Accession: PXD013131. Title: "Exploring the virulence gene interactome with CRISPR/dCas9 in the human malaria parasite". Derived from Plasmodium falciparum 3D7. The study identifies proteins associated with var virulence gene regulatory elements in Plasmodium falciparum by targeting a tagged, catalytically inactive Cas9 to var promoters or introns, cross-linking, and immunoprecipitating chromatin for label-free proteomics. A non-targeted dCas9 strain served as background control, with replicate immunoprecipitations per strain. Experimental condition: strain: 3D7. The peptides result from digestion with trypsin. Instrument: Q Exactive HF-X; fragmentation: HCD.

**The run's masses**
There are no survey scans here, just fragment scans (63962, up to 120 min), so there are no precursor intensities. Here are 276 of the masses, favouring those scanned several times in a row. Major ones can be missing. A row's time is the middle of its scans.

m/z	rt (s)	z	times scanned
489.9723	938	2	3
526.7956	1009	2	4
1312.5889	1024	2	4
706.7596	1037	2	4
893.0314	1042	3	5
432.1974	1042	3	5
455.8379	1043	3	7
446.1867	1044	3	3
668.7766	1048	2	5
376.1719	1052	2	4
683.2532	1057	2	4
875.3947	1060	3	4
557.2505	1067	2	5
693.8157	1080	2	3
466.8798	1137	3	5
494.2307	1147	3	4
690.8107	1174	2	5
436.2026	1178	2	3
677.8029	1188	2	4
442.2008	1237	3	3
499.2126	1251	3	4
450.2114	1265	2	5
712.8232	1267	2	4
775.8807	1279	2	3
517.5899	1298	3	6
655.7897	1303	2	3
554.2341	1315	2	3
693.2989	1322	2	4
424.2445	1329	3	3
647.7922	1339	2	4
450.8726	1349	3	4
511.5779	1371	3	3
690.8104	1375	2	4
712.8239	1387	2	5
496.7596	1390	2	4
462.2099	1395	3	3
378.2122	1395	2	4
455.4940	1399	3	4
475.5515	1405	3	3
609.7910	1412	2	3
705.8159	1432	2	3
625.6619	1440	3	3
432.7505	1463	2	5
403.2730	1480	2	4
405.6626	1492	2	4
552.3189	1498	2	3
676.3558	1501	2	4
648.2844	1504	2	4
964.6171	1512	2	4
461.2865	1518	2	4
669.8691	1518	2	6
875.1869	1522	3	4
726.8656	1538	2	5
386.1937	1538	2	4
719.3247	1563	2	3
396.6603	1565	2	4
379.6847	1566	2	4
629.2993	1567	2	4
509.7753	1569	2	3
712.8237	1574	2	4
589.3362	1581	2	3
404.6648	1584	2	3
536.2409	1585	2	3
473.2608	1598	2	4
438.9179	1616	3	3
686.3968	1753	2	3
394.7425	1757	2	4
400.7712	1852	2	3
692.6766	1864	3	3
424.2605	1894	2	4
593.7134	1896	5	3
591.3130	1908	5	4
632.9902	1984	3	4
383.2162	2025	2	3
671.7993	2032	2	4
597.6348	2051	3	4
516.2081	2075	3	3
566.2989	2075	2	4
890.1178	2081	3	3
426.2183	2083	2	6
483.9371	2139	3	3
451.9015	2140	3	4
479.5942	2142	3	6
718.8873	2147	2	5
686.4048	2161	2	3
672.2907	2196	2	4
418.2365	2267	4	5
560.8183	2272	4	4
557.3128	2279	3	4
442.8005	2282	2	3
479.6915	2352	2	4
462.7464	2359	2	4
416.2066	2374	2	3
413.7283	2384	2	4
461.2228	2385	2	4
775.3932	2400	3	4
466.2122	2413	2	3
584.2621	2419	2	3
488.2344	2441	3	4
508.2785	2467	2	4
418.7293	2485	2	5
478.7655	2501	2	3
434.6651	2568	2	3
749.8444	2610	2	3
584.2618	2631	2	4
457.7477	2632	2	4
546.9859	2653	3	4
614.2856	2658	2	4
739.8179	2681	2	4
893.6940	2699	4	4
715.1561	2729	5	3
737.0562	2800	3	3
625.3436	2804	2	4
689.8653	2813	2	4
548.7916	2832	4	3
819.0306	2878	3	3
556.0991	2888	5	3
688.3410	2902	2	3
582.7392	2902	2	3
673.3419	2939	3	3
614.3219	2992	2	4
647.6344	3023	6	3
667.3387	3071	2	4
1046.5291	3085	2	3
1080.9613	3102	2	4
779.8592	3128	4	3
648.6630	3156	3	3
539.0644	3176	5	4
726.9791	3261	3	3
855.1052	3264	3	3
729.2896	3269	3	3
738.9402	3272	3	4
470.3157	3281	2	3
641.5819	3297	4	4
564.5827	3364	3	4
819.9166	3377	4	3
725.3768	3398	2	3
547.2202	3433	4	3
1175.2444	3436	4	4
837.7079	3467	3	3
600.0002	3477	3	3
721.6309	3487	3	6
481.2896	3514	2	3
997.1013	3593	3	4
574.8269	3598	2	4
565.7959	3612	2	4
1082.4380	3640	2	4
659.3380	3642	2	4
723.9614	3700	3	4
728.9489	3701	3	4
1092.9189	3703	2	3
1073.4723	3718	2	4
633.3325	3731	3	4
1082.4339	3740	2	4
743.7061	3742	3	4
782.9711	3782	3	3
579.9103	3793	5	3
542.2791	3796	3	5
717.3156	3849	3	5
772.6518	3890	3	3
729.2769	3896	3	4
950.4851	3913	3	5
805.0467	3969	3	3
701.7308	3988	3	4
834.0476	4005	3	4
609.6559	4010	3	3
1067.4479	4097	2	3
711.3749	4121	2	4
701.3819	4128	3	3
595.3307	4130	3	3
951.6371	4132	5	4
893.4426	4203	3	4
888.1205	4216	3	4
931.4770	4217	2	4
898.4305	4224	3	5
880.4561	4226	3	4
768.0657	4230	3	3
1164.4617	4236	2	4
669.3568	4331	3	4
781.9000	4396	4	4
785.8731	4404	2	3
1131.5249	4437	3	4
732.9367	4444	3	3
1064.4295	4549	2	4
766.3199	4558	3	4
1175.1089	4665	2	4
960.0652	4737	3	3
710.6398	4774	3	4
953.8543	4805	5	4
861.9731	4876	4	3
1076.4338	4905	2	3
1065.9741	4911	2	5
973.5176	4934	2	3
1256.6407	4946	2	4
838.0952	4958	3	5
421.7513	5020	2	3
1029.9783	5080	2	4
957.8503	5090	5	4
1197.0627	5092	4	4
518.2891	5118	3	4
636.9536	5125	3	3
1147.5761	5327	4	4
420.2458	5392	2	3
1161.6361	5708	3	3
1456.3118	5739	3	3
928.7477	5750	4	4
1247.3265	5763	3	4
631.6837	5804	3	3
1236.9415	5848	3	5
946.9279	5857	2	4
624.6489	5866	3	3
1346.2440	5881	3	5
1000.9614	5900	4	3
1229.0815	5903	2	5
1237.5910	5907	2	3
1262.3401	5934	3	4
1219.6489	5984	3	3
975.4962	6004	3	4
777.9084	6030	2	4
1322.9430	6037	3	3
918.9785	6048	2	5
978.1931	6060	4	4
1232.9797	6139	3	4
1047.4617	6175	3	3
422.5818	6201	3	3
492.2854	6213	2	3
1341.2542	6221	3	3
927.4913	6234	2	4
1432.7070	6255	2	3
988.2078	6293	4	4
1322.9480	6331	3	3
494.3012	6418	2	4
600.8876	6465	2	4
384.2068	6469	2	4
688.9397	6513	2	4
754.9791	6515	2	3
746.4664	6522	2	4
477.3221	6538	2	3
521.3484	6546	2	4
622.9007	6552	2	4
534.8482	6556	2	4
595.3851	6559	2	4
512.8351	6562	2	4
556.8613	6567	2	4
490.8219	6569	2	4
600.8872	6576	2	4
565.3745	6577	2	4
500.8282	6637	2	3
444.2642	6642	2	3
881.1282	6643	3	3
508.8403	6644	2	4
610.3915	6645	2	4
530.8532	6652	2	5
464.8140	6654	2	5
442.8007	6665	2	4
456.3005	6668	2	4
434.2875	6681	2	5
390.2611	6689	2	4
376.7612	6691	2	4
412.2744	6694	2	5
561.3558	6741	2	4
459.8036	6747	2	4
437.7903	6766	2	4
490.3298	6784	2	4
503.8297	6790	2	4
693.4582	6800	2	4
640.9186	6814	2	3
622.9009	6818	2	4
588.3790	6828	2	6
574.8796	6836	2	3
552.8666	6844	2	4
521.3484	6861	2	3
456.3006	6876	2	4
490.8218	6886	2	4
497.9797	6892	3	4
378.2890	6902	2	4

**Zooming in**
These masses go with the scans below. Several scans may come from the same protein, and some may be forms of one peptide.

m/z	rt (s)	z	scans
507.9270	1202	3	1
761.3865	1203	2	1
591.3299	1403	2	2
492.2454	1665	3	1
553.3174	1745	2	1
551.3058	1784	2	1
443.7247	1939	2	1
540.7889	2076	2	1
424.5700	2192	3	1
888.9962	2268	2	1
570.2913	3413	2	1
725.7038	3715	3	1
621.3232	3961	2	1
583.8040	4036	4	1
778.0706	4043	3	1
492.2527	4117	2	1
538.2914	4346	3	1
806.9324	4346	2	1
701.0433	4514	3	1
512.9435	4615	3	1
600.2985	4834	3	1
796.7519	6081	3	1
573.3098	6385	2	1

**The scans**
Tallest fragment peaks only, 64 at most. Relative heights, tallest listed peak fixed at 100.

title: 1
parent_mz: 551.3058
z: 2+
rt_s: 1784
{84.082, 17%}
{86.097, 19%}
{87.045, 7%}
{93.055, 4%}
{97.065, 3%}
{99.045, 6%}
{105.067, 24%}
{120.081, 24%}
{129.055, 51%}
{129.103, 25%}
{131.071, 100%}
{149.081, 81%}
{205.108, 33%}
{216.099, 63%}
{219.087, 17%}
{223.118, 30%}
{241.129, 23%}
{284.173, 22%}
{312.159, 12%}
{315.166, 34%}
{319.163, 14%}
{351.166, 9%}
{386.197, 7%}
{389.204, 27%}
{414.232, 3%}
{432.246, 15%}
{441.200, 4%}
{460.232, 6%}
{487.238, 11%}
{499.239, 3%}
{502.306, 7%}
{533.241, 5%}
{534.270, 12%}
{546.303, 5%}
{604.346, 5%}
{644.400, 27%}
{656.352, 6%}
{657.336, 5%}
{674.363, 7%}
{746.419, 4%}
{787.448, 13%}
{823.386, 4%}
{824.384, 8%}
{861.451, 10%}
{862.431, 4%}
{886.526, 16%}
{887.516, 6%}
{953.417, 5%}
Explained peaks: 84.082 -> imm K-NH3, 86.097 -> imm L/I, 129.103 -> y1-H2O+, 216.099 -> b2+, 284.173 -> y2+, 315.166 -> b3+, 546.303 -> y4+, 657.336 -> y5-NH3+, 674.363 -> y5+, 787.448 -> y6+, 886.526 -> y7+
Top candidate: SQVLQYVHK
ID confidence: 99%
Source protein: DNA replication licensing factor MCM2 (PF3D7_1417800, Q8ILR7)

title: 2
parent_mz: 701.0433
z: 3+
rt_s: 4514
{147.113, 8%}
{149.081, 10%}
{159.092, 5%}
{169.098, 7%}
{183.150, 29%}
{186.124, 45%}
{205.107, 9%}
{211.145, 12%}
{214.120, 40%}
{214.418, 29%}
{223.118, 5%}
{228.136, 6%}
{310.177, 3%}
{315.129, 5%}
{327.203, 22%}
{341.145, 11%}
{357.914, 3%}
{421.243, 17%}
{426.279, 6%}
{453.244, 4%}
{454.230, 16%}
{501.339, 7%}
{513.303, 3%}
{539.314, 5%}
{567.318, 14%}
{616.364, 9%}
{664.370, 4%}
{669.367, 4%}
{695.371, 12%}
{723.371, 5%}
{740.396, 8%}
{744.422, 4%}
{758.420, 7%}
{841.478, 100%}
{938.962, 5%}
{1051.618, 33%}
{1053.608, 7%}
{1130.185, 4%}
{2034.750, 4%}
Explained peaks: 147.113 -> y1+, 183.150 -> int PI-CO, 186.124 -> a2+, 211.145 -> int PI, 214.120 -> b2+, 310.177 -> b3-NH3+, 327.203 -> b3+, 341.145 -> int PQD, 421.243 -> y7++, 426.279 -> b4+, 454.230 -> int IPQD, 501.339 -> y4+, 513.303 -> b5+, 567.318 -> int PQDLL, 616.364 -> y5+, 664.370 -> int PIPQDL, 669.367 -> b7-H2O+, 695.371 -> parent-NH3+++, 740.396 -> b8-H2O+, 744.422 -> y6+, 841.478 -> y7+, 1051.618 -> y9+
Top candidate: NVIVSSSAYEPIPQDLLQK
ID confidence: 99%
Source protein: DNA replication licensing factor MCM2 (PF3D7_1417800, Q8ILR7)

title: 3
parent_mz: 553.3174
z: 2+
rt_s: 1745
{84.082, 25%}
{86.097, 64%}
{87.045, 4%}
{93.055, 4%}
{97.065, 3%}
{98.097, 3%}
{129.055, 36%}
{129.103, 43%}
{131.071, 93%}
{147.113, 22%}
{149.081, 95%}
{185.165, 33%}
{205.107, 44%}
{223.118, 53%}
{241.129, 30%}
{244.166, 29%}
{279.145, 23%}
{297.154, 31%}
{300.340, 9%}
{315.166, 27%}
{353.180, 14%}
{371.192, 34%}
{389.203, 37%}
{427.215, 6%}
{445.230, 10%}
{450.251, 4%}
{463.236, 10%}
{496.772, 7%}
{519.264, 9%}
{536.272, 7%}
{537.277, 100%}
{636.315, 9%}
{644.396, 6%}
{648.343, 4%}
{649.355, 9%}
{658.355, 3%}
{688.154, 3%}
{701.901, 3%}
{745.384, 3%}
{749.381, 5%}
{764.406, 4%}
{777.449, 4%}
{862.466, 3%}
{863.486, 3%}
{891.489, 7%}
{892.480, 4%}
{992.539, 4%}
Explained peaks: 84.082 -> imm K-NH3, 86.097 -> imm L/I, 129.103 -> y1-H2O+, 147.113 -> y1+, 244.166 -> y2+, 496.772 -> y8++, 649.355 -> y5+, 749.381 -> b6+, 777.449 -> y6+, 862.466 -> b7+, 891.489 -> y7+, 992.539 -> y8+
Top candidate: LTNKYELPK
ID confidence: 99%
Source protein: eIF3h C-terminal domain-containing protein (PF3D7_1419700, Q8ILQ3)

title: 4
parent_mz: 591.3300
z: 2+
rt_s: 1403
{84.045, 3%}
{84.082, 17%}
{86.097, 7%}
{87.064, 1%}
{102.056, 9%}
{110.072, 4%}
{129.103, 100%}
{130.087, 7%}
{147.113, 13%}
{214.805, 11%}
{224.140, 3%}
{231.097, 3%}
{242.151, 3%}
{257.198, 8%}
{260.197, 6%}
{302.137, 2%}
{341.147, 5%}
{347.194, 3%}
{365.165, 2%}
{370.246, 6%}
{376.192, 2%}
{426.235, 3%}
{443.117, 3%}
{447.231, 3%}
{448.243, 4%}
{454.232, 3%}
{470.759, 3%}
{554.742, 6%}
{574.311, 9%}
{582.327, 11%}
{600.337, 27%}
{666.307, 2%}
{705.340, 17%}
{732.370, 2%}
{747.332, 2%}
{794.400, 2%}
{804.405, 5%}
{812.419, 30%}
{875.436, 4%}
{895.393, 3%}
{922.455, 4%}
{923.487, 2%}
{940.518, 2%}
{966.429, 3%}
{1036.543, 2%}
Explained peaks: 84.045 -> imm E-H2O, 84.082 -> imm K-NH3, 86.097 -> imm L/I, 102.056 -> imm E, 129.103 -> y1-H2O+, 130.087 -> y1-NH3+, 147.113 -> y1+, 224.140 -> b2-H2O+, 242.151 -> b2+, 260.197 -> y2+, 341.147 -> int PNE, 370.246 -> b3+, 454.232 -> int PNEI, 470.759 -> y8++, 582.327 -> b5+, 600.337 -> y5+, 666.307 -> int PDPNEI, 794.400 -> y7-H2O+, 812.419 -> y7+, 923.487 -> y8-NH3+, 940.518 -> y8+
Top candidate: [Acetyl]-AKKPDPNEIK
ID confidence: 99%
Source protein: 60S ribosomal protein L12, putative (PF3D7_0517000, Q8I3T8)

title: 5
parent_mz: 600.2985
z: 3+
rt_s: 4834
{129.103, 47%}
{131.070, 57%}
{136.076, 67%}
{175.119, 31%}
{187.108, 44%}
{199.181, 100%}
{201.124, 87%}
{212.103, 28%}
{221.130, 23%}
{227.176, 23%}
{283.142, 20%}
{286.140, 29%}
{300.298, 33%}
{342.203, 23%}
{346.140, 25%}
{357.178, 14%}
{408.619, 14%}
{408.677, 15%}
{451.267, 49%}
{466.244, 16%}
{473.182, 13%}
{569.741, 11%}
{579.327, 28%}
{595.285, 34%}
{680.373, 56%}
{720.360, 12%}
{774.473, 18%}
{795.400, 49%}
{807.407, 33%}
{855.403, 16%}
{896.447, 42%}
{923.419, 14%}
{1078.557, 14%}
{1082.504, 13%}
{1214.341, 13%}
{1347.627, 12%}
Explained peaks: 136.076 -> imm Y, 175.119 -> y1+, 199.181 -> a2+, 227.176 -> b2+, 342.203 -> b3+, 451.267 -> y3+, 579.327 -> y4+, 680.373 -> y5+, 795.400 -> y6+, 896.447 -> y7+
Top candidate: LIDLEDGFTDTQYIR
ID confidence: 99%
Source protein: Plasmodium RESA N-terminal domain-containing protein (PF3D7_0401800, Q8I207)

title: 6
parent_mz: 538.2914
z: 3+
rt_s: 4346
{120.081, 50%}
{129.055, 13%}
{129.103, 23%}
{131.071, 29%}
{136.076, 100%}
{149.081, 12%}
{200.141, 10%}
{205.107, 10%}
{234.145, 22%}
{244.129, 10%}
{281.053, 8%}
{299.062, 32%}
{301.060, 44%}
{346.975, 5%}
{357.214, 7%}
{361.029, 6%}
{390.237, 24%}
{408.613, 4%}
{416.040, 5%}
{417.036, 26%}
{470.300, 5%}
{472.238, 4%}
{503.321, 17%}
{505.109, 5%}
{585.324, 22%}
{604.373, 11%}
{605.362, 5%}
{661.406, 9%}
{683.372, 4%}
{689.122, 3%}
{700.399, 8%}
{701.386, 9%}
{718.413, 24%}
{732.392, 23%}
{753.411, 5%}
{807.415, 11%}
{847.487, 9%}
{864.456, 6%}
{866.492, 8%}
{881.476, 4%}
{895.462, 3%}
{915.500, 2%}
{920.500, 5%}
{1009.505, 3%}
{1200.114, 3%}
Explained peaks: 120.081 -> imm F, 129.103 -> y1-H2O+, 136.076 -> imm Y, 234.145 -> y2+, 244.129 -> b2+, 357.214 -> b3+, 390.237 -> y4+, 470.300 -> b4+, 503.321 -> y5+, 585.324 -> b5+, 604.373 -> y6+, 700.399 -> y7-H2O+, 701.386 -> y7-NH3+, 718.413 -> y7+, 732.392 -> b6+, 864.456 -> y8-NH3+, 881.476 -> y8+, 895.462 -> b7+, 1009.505 -> b8+
Top candidate: KDLLDFYNTLGVSK
ID confidence: 99%
Source protein: Uncharacterized protein (PF3D7_1410700, Q8ILY8)

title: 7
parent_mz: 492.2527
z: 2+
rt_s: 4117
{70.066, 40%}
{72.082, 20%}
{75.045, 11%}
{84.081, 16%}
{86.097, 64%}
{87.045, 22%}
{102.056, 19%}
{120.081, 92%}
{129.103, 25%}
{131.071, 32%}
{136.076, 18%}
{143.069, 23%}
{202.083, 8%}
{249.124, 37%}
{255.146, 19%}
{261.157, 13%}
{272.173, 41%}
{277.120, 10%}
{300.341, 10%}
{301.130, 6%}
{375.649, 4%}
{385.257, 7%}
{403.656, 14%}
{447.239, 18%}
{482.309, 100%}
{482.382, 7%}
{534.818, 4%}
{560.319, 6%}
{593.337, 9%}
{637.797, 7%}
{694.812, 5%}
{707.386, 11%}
Explained peaks: 84.081 -> imm K-NH3, 86.097 -> imm L/I, 102.056 -> imm E, 120.081 -> imm F, 129.103 -> y1-H2O+, 249.124 -> a2+, 261.157 -> y2+, 277.120 -> b2+, 447.239 -> y3+, 560.319 -> y4+, 707.386 -> y5+
Top candidate: FEFLWNK
ID confidence: 95%
Source protein: Bromodomain protein, putative (PF3D7_0110500, Q8I240)

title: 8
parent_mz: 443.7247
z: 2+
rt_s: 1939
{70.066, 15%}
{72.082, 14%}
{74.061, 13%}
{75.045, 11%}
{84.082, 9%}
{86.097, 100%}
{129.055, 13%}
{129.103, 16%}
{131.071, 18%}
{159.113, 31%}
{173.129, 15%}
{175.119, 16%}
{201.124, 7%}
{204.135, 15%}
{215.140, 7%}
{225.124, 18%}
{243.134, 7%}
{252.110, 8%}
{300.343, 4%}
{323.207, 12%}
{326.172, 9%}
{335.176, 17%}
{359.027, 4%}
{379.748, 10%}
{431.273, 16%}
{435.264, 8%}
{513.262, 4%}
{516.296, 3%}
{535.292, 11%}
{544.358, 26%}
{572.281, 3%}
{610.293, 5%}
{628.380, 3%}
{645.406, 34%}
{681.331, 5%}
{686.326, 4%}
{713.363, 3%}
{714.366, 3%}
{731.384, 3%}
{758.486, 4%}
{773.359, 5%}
Explained peaks: 86.097 -> imm L/I, 173.129 -> a2+, 175.119 -> y1+, 201.124 -> b2+, 572.281 -> y4+, 686.326 -> y5+, 773.359 -> y6+
Top candidate: LSNFYSR
ID confidence: 95%
Source protein: DNA replication licensing factor MCM2 (PF3D7_1417800, Q8ILR7)

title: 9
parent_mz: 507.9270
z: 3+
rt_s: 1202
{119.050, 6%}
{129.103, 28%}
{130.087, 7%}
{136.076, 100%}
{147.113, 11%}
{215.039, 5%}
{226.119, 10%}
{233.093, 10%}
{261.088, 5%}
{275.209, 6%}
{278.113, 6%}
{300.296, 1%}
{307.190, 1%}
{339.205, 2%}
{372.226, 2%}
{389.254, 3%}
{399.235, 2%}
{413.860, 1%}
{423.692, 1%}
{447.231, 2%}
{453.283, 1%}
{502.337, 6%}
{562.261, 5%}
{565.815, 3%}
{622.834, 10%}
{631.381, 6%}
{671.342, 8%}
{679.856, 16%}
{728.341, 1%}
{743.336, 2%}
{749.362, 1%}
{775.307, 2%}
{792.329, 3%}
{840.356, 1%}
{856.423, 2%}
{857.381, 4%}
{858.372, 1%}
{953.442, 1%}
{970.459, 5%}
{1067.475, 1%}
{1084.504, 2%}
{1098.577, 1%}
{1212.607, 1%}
Explained peaks: 129.103 -> y1-H2O+, 130.087 -> y1-NH3+, 136.076 -> imm Y, 147.113 -> y1+, 261.088 -> b2-NH3+, 275.209 -> y2+, 278.113 -> b2+, 307.190 -> y5-H2O++, 372.226 -> y3-NH3+, 389.254 -> y3+, 502.337 -> y4+, 565.815 -> y9++, 622.834 -> y10++, 631.381 -> y5+, 671.342 -> y11-NH3++, 679.856 -> y11++, 775.307 -> b6-NH3+, 792.329 -> b6+
Top candidate: YNNERDVELNKK
ID confidence: 99%
Source protein: Plasmodium RESA N-terminal domain-containing protein (PF3D7_0401800, Q8I207)

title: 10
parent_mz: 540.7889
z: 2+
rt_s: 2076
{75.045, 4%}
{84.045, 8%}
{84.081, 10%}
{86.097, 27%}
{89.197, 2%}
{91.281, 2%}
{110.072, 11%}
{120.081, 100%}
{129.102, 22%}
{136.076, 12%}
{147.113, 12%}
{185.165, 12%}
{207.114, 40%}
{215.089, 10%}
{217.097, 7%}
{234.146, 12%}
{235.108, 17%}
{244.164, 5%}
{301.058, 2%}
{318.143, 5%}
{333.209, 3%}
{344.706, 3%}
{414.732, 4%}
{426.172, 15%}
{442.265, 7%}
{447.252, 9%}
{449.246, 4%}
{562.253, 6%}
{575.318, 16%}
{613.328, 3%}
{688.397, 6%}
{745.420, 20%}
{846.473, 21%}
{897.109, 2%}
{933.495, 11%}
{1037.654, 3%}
Explained peaks: 84.045 -> imm Q-NH3, 84.081 -> imm K-NH3, 86.097 -> imm L/I, 120.081 -> imm F, 129.102 -> y1-H2O+, 147.113 -> y1+, 207.114 -> a2+, 217.097 -> b2-H2O+, 234.146 -> y2+, 235.108 -> b2+, 318.143 -> b3-H2O+, 333.209 -> y3+, 344.706 -> y6++, 414.732 -> y8-H2O++, 447.252 -> y4+, 575.318 -> y5+, 688.397 -> y6+, 745.420 -> y7+, 846.473 -> y8+, 933.495 -> y9+
Top candidate: FSTGIQNVSK
ID confidence: 99%
Source protein: Triosephosphate isomerase (TPI, Q7KQM0)

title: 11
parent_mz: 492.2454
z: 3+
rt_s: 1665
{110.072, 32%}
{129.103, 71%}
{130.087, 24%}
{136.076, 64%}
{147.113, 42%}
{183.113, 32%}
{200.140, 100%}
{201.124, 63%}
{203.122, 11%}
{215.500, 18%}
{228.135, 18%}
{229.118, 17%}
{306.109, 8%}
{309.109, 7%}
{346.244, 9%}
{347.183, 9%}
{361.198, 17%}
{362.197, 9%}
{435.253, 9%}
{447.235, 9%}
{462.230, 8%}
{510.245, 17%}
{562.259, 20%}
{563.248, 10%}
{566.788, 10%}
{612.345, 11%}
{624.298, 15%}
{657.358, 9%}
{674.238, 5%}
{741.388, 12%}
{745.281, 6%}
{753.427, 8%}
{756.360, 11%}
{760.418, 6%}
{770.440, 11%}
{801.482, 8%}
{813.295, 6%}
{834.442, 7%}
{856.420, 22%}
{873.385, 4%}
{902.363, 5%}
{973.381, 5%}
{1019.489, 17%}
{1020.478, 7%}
Explained peaks: 110.072 -> imm H, 129.103 -> y1-H2O+, 130.087 -> y1-NH3+, 136.076 -> imm Y, 147.113 -> y1+, 200.140 -> a2+, 201.124 -> int LD-CO, 228.135 -> b2+, 229.118 -> int LD, 346.244 -> y3+, 362.197 -> y6-H2O++, 510.245 -> y8++, 566.788 -> y9++, 612.345 -> y5+, 624.298 -> y10++, 741.388 -> y6+, 856.420 -> y7+, 1019.489 -> y8+
Top candidate: NLDLYDEHEAKK
ID confidence: 99%
Source protein: Plasmodium RESA N-terminal domain-containing protein (PF3D7_0401800, Q8I207)

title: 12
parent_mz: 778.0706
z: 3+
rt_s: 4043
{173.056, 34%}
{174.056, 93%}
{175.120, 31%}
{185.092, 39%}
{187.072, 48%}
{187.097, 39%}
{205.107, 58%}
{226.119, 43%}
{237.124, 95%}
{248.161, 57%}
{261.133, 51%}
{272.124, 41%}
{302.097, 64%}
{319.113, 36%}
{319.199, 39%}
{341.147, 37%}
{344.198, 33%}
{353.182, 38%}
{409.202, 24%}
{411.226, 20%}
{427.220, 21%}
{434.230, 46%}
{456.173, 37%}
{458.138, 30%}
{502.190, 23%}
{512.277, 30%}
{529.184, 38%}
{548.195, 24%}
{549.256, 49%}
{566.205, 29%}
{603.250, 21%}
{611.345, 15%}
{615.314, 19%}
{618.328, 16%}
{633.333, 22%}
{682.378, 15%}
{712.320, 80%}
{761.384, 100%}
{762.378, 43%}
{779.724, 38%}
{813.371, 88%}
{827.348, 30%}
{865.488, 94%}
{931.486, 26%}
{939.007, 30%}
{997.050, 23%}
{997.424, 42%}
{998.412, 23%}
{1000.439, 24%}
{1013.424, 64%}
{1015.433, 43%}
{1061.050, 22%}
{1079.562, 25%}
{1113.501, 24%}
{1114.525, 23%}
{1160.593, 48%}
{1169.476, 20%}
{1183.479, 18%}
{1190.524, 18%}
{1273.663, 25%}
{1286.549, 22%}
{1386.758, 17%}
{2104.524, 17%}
Explained peaks: 175.120 -> y1+, 185.092 -> a2+, 456.173 -> b4+, 603.250 -> b5+, 762.378 -> y6+, 865.488 -> y15++, 939.007 -> y16++, 1079.562 -> b19++, 1160.593 -> y10+, 1273.663 -> y11+, 1386.758 -> y12+
Top candidate: DPENFPFVIIGNKVDETNKR
ID confidence: 90%
Source protein: Ras-related protein RAB7 (PF3D7_0903200, C0H516)

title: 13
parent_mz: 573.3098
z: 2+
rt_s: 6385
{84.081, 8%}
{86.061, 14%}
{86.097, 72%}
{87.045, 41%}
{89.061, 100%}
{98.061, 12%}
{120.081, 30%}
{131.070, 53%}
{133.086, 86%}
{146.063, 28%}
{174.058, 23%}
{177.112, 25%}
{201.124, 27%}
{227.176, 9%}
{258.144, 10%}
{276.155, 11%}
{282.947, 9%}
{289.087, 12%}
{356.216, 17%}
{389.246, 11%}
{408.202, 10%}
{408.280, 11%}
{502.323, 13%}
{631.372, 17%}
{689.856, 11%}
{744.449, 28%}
Explained peaks: 84.081 -> imm K-NH3, 86.097 -> imm L/I, 146.063 -> a1+, 174.058 -> b1+, 258.144 -> y2-H2O+, 276.155 -> y2+, 289.087 -> b2+, 356.216 -> int IIE, 389.246 -> y3+, 502.323 -> y4+, 631.372 -> y5+, 744.449 -> y6+
Top candidate: [Acetyl]-MDIIELIEK
ID confidence: 99%
Source protein: Uncharacterized protein (PF3D7_1229000, Q8I5C8)

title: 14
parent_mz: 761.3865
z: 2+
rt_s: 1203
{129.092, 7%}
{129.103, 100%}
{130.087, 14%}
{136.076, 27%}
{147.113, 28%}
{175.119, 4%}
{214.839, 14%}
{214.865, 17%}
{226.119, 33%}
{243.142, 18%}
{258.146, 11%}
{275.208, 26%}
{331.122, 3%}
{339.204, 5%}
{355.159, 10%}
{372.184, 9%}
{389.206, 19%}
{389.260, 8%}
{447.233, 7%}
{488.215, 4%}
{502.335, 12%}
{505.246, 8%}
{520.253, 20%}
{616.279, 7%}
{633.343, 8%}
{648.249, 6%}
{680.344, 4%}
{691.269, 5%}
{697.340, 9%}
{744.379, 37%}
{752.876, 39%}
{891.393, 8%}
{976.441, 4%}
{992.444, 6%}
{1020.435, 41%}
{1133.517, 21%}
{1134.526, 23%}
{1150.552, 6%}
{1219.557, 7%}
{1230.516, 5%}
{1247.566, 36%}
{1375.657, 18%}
The same neutral mass as scan 9, at another charge and at about the same time. Recurring here: scan 9's y1+, y2+ and y4+.
Explained peaks: 129.103 -> y1-H2O+, 130.087 -> y1-NH3+, 136.076 -> imm Y, 147.113 -> y1+, 275.208 -> y2+, 502.335 -> y4+, 752.876 -> parent-NH3++, 891.393 -> b7+, 992.444 -> a8+, 1020.435 -> b8+, 1133.517 -> b9+, 1134.526 -> b9+ M+1, 1247.566 -> b10+, 1375.657 -> b11+
Top candidate: YNNERDVELNKK
ID confidence: 90%
Source protein: Plasmodium RESA N-terminal domain-containing protein (PF3D7_0401800, Q8I207)

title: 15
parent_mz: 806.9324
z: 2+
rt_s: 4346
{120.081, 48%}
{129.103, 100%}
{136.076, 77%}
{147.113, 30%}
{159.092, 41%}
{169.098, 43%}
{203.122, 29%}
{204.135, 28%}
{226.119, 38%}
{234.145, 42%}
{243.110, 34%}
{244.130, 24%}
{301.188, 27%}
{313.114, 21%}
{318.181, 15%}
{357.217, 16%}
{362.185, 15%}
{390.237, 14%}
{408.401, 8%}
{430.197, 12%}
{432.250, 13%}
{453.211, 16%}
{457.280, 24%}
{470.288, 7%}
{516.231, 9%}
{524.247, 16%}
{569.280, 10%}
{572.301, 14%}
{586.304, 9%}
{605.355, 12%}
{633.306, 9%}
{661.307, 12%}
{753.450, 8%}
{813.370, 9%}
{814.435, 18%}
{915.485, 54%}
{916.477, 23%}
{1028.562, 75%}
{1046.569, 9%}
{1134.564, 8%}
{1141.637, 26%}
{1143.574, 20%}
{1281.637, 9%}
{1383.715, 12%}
Same neutral mass as scan 6, at another charge and at about the same time. The peaks in common include scan 6's b2+, b3+, y2+ and y4+.
Explained peaks: 120.081 -> imm F, 129.103 -> y1-H2O+, 136.076 -> imm Y, 147.113 -> y1+, 226.119 -> b2-H2O+, 234.145 -> y2+, 244.130 -> b2+, 357.217 -> b3+, 390.237 -> y4+, 1143.574 -> y10+
Top candidate: KDLLDFYNTLGVSK
ID confidence: 90%
Source protein: Uncharacterized protein (PF3D7_1410700, Q8ILY8)

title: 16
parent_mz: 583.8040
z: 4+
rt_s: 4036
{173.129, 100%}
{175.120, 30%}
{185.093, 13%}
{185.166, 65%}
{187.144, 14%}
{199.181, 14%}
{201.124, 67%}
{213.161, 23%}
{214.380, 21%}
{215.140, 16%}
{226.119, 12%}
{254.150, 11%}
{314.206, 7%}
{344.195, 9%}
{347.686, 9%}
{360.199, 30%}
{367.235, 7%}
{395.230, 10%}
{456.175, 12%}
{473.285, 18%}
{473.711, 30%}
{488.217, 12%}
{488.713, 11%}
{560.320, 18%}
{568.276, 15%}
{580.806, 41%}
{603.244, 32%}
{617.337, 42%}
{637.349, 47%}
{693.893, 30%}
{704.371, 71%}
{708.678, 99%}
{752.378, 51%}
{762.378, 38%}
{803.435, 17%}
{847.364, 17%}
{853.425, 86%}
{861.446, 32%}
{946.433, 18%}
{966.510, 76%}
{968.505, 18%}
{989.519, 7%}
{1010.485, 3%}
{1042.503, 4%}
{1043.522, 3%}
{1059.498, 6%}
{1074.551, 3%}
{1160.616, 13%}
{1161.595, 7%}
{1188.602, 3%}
The same neutral mass as scan 12, in a different charge state and at about the same time. Recurring here: scan 12's b4+, b5+, y1+, y6+ and y10+.
Explained peaks: 175.120 -> y1+, 185.093 -> a2+, 344.195 -> int PFV, 456.175 -> b4+, 488.217 -> int PENF, 580.806 -> y10++, 603.244 -> b5+, 637.349 -> y11++, 693.893 -> y12++, 762.378 -> y6+, 847.364 -> b7+, 861.446 -> y7+, 946.433 -> b8+, 1160.616 -> y10+
Top candidate: DPENFPFVIIGNKVDETNKR
ID confidence: 99%
Source protein: Ras-related protein RAB7 (PF3D7_0903200, C0H516)

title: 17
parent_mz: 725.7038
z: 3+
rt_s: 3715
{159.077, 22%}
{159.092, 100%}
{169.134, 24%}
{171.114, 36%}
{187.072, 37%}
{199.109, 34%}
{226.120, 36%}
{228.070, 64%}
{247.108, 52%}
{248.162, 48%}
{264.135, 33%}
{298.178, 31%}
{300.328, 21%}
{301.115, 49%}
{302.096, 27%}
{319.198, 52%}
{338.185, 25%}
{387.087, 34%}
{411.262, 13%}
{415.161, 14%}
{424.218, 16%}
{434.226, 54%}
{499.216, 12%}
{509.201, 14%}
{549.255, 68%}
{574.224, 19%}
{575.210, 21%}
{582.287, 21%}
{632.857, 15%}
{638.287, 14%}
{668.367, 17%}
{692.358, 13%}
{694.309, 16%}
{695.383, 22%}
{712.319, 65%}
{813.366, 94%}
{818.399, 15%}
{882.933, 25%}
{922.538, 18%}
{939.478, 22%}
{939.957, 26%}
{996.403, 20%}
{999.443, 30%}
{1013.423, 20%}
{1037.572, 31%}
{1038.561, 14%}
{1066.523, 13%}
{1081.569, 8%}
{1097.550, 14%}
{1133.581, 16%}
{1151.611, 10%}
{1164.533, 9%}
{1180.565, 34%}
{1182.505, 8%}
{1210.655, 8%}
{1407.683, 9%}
Explained peaks: 171.114 -> a2+, 199.109 -> b2+, 298.178 -> b3+, 338.185 -> y2+, 411.262 -> b4+, 818.399 -> y13++, 882.933 -> y14++, 939.478 -> y15++, 1066.523 -> y8+, 1180.565 -> y9+, 1407.683 -> y11+
Top candidate: TPVLEDININDNIKEEYR
ID confidence: 90%
Source protein: Bromodomain protein, putative (PF3D7_0110500, Q8I240)

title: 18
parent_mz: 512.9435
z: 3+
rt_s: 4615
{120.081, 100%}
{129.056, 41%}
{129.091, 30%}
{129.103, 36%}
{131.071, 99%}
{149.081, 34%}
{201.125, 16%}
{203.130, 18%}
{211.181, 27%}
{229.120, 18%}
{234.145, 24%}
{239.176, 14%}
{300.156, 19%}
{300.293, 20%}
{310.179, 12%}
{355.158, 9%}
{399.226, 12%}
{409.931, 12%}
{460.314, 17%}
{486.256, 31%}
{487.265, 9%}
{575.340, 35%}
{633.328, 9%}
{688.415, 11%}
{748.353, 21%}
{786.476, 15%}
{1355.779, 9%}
Explained peaks: 120.081 -> imm F, 129.103 -> y1-H2O+, 234.145 -> y2+, 355.158 -> b3-H2O+, 460.314 -> y4+, 486.256 -> b4+, 575.340 -> y5+, 633.328 -> b5+, 748.353 -> b6+
Top candidate: KEDIFDTLDLISK
ID confidence: 99%
Source protein: Uncharacterized protein (PF3D7_0909600, Q8I356)

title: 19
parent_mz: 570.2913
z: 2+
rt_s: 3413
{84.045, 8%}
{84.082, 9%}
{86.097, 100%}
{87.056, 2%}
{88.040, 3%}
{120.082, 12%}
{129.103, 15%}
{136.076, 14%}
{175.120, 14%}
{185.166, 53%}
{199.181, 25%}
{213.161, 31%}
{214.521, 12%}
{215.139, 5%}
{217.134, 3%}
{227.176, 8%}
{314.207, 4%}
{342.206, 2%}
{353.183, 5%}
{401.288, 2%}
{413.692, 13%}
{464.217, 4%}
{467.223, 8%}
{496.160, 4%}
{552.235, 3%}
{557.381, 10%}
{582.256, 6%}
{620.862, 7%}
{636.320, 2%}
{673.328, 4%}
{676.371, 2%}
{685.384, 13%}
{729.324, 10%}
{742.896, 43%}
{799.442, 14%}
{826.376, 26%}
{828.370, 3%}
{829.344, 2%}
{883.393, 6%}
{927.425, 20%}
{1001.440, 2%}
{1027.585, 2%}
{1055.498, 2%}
Explained peaks: 84.045 -> imm E-H2O, 86.097 -> imm L/I, 88.040 -> imm D, 120.082 -> imm F, 136.076 -> imm Y, 175.120 -> y1+, 185.166 -> a2+, 213.161 -> b2+, 215.139 -> int IT, 314.207 -> b3+, 413.692 -> y6++, 464.217 -> y7++, 467.223 -> y3+, 582.256 -> y4+, 729.324 -> y5+, 826.376 -> y6+, 927.425 -> y7+
Top candidate: VITPFDYER
ID confidence: 99%
Source protein: rRNA biogenesis protein RRP5, putative (PF3D7_1404500, Q8IM49)

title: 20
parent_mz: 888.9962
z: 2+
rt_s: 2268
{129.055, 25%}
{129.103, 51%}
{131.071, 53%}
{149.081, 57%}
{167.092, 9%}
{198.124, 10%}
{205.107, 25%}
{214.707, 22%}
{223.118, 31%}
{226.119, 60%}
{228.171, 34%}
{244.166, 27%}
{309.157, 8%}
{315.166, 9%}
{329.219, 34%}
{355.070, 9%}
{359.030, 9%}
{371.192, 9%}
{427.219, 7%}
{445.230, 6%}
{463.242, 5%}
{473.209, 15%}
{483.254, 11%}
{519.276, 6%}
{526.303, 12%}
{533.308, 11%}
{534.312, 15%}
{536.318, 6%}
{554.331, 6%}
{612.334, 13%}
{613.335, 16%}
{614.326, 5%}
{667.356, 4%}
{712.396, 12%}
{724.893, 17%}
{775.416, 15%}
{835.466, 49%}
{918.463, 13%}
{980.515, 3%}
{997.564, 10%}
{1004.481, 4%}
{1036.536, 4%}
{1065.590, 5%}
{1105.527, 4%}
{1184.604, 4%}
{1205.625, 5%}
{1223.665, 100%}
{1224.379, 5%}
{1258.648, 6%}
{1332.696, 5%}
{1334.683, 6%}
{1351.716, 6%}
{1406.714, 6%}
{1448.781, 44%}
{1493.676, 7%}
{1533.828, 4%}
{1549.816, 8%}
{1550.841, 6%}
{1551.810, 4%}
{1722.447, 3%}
Explained peaks: 129.103 -> y1-H2O+, 228.171 -> b2+, 244.166 -> y2+, 329.219 -> b3+, 526.303 -> y5+, 533.308 -> b10++, 536.318 -> b5-H2O+, 554.331 -> b5+, 612.334 -> y12++, 613.335 -> y6+, 667.356 -> y13-H2O++, 712.396 -> y7+, 724.893 -> y14++, 775.416 -> y15++, 997.564 -> y10+, 1065.590 -> b10+, 1223.665 -> y12+, 1334.683 -> y13-NH3+, 1351.716 -> y13+, 1448.781 -> y14+, 1533.828 -> b15+, 1549.816 -> y15+
Top candidate: VKTPQPETAIVSGPQPK
ID confidence: 99%
Source protein: 40S ribosomal protein S11 (PF3D7_0516200, A0A5K1K925)

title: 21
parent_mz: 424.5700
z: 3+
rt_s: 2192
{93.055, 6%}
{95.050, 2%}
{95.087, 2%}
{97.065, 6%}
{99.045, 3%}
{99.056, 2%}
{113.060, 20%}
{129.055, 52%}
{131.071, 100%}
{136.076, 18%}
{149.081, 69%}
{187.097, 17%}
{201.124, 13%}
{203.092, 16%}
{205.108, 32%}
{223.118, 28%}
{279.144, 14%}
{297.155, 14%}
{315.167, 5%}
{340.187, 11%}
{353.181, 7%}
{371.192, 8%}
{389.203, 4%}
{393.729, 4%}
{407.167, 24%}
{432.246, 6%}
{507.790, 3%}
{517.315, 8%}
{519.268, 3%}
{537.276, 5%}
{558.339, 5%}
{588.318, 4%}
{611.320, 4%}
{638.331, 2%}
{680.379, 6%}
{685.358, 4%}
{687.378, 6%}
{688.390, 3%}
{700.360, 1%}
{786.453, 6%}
Explained peaks: 393.729 -> y7++, 507.790 -> y9++, 558.339 -> y5+, 687.378 -> y6+, 786.453 -> y7+
Top candidate: GSIDIVESAKPR
ID confidence: 90%
Source protein: Insulinase, putative (PF3D7_1118300, Q8III5)

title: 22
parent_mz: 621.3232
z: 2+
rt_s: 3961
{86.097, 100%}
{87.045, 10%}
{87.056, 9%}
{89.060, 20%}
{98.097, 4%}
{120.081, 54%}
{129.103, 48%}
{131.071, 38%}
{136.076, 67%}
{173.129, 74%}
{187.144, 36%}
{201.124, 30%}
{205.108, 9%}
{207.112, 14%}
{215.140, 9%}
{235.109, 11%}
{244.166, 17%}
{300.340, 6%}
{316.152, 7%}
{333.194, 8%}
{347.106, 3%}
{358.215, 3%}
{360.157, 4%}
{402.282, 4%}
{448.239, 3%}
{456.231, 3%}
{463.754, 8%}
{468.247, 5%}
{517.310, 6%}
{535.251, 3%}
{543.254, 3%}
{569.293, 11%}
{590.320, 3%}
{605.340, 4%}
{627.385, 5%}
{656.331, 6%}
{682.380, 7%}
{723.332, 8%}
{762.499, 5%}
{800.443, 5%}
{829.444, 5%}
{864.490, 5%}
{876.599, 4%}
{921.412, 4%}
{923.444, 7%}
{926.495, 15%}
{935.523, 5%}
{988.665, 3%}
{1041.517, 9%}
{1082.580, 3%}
Explained peaks: 86.097 -> imm L/I, 120.081 -> imm F, 129.103 -> y1-H2O+, 136.076 -> imm Y, 173.129 -> a2+, 187.144 -> int LT-CO, 201.124 -> b2+, 207.112 -> int YA-CO, 215.140 -> int LT, 235.109 -> int YA, 316.152 -> b3+, 358.215 -> int PFL, 360.157 -> int DPF, 463.754 -> y8++, 468.247 -> y4+, 569.293 -> y5+, 682.380 -> y6+, 829.444 -> y7+, 926.495 -> y8+, 1041.517 -> y9+
Top candidate: SLDPFLTYASK
ID confidence: 99%
Source protein: Rab GTPase activator, putative (PF3D7_1467900, Q8IKF8)

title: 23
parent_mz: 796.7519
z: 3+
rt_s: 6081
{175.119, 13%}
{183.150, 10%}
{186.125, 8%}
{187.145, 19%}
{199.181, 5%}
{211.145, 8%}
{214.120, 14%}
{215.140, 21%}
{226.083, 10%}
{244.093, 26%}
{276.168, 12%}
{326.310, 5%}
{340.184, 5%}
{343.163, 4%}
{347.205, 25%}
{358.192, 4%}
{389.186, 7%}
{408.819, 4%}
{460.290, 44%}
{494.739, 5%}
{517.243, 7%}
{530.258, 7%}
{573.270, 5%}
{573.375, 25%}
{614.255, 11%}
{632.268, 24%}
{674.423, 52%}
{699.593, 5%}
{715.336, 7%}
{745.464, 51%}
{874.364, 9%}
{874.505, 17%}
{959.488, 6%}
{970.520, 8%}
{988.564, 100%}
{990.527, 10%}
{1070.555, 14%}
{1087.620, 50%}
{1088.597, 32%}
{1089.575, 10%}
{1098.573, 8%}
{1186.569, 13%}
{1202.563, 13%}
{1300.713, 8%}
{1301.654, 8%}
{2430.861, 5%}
Explained peaks: 175.119 -> y1+, 186.125 -> int NV-CO, 187.145 -> a2+, 214.120 -> int NV, 215.140 -> b2+, 226.083 -> int EN-H2O, 244.093 -> int EN, 276.168 -> y2+, 343.163 -> int ENV, 347.205 -> y3+, 389.186 -> int PGFS, 460.290 -> y4+, 517.243 -> int PGFSGA, 573.375 -> y5+, 674.423 -> y6+, 745.464 -> y7+, 874.505 -> y8+, 959.488 -> b10+, 1087.620 -> y10+, 1202.563 -> b12+, 1301.654 -> b13+
Top candidate: LTPGFSGADLENVVNEATILATR
ID confidence: 99%
Source protein: ATP-dependent zinc metalloprotease FTSH 1 (PF3D7_1239700, Q8I526)

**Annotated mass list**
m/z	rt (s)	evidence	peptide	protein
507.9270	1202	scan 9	YNNERDVELNKK	Plasmodium RESA N-terminal domain-containing protein (Q8I207)
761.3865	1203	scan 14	YNNERDVELNKK	Plasmodium RESA N-terminal domain-containing protein (Q8I207)
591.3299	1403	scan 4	[Acetyl]-AKKPDPNEIK	60S ribosomal protein L12, putative (Q8I3T8)
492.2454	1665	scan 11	NLDLYDEHEAKK	Plasmodium RESA N-terminal domain-containing protein (Q8I207)
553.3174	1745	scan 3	LTNKYELPK	eIF3h C-terminal domain-containing protein (Q8ILQ3)
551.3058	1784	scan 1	SQVLQYVHK	DNA replication licensing factor MCM2 (Q8ILR7)
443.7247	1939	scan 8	LSNFYSR	DNA replication licensing factor MCM2 (Q8ILR7)
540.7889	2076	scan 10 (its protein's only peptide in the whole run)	FSTGIQNVSK	TPI (rests on one peptide)
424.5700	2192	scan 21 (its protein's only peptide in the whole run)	GSIDIVESAKPR	Insulinase, putative (Q8III5) (rests on one peptide)
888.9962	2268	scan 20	VKTPQPETAIVSGPQPK	40S ribosomal protein S11 (A0A5K1K925)
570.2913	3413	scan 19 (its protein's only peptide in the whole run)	VITPFDYER	rRNA biogenesis protein RRP5, putative (Q8IM49) (rests on one peptide)
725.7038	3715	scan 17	TPVLEDININDNIKEEYR	Bromodomain protein, putative (Q8I240)
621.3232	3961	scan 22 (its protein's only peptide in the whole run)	SLDPFLTYASK	Rab GTPase activator, putative (Q8IKF8) (rests on one peptide)
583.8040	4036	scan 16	DPENFPFVIIGNKVDETNKR	Ras-related protein RAB7 (C0H516)
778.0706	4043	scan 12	DPENFPFVIIGNKVDETNKR	Ras-related protein RAB7 (C0H516)
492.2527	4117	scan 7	FEFLWNK	Bromodomain protein, putative (Q8I240)
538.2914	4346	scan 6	KDLLDFYNTLGVSK	Uncharacterized protein (Q8ILY8)
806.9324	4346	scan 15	KDLLDFYNTLGVSK	Uncharacterized protein (Q8ILY8)
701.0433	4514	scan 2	NVIVSSSAYEPIPQDLLQK	DNA replication licensing factor MCM2 (Q8ILR7)
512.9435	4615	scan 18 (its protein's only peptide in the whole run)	KEDIFDTLDLISK	Uncharacterized protein (Q8I356) (rests on one peptide)
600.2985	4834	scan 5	LIDLEDGFTDTQYIR	Plasmodium RESA N-terminal domain-containing protein (Q8I207)
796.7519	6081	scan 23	LTPGFSGADLENVVNEATILATR	ATP-dependent zinc metalloprotease FTSH 1 (Q8I526)
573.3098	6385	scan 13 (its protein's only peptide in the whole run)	[Acetyl]-MDIIELIEK	Uncharacterized protein (Q8I5C8) (rests on one peptide)

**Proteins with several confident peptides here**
- Scans 1, 2 and 8: 3 peptides of DNA replication licensing factor MCM2 (PF3D7_1417800, Q8ILR7). These scans cover residues 567-575, 742-760 and 785-791 of its 971 residues.
- Scans 5, 9, 11 and 14: 3 peptides of Plasmodium RESA N-terminal domain-containing protein (PF3D7_0401800, Q8I207). These scans cover residues 356-367 and 426-452 of its 560 residues.
- Scans 7 and 17: 2 peptides of Bromodomain protein, putative (PF3D7_0110500, Q8I240). These scans cover residues 1216-1233 and 1295-1301 of its 2285 residues.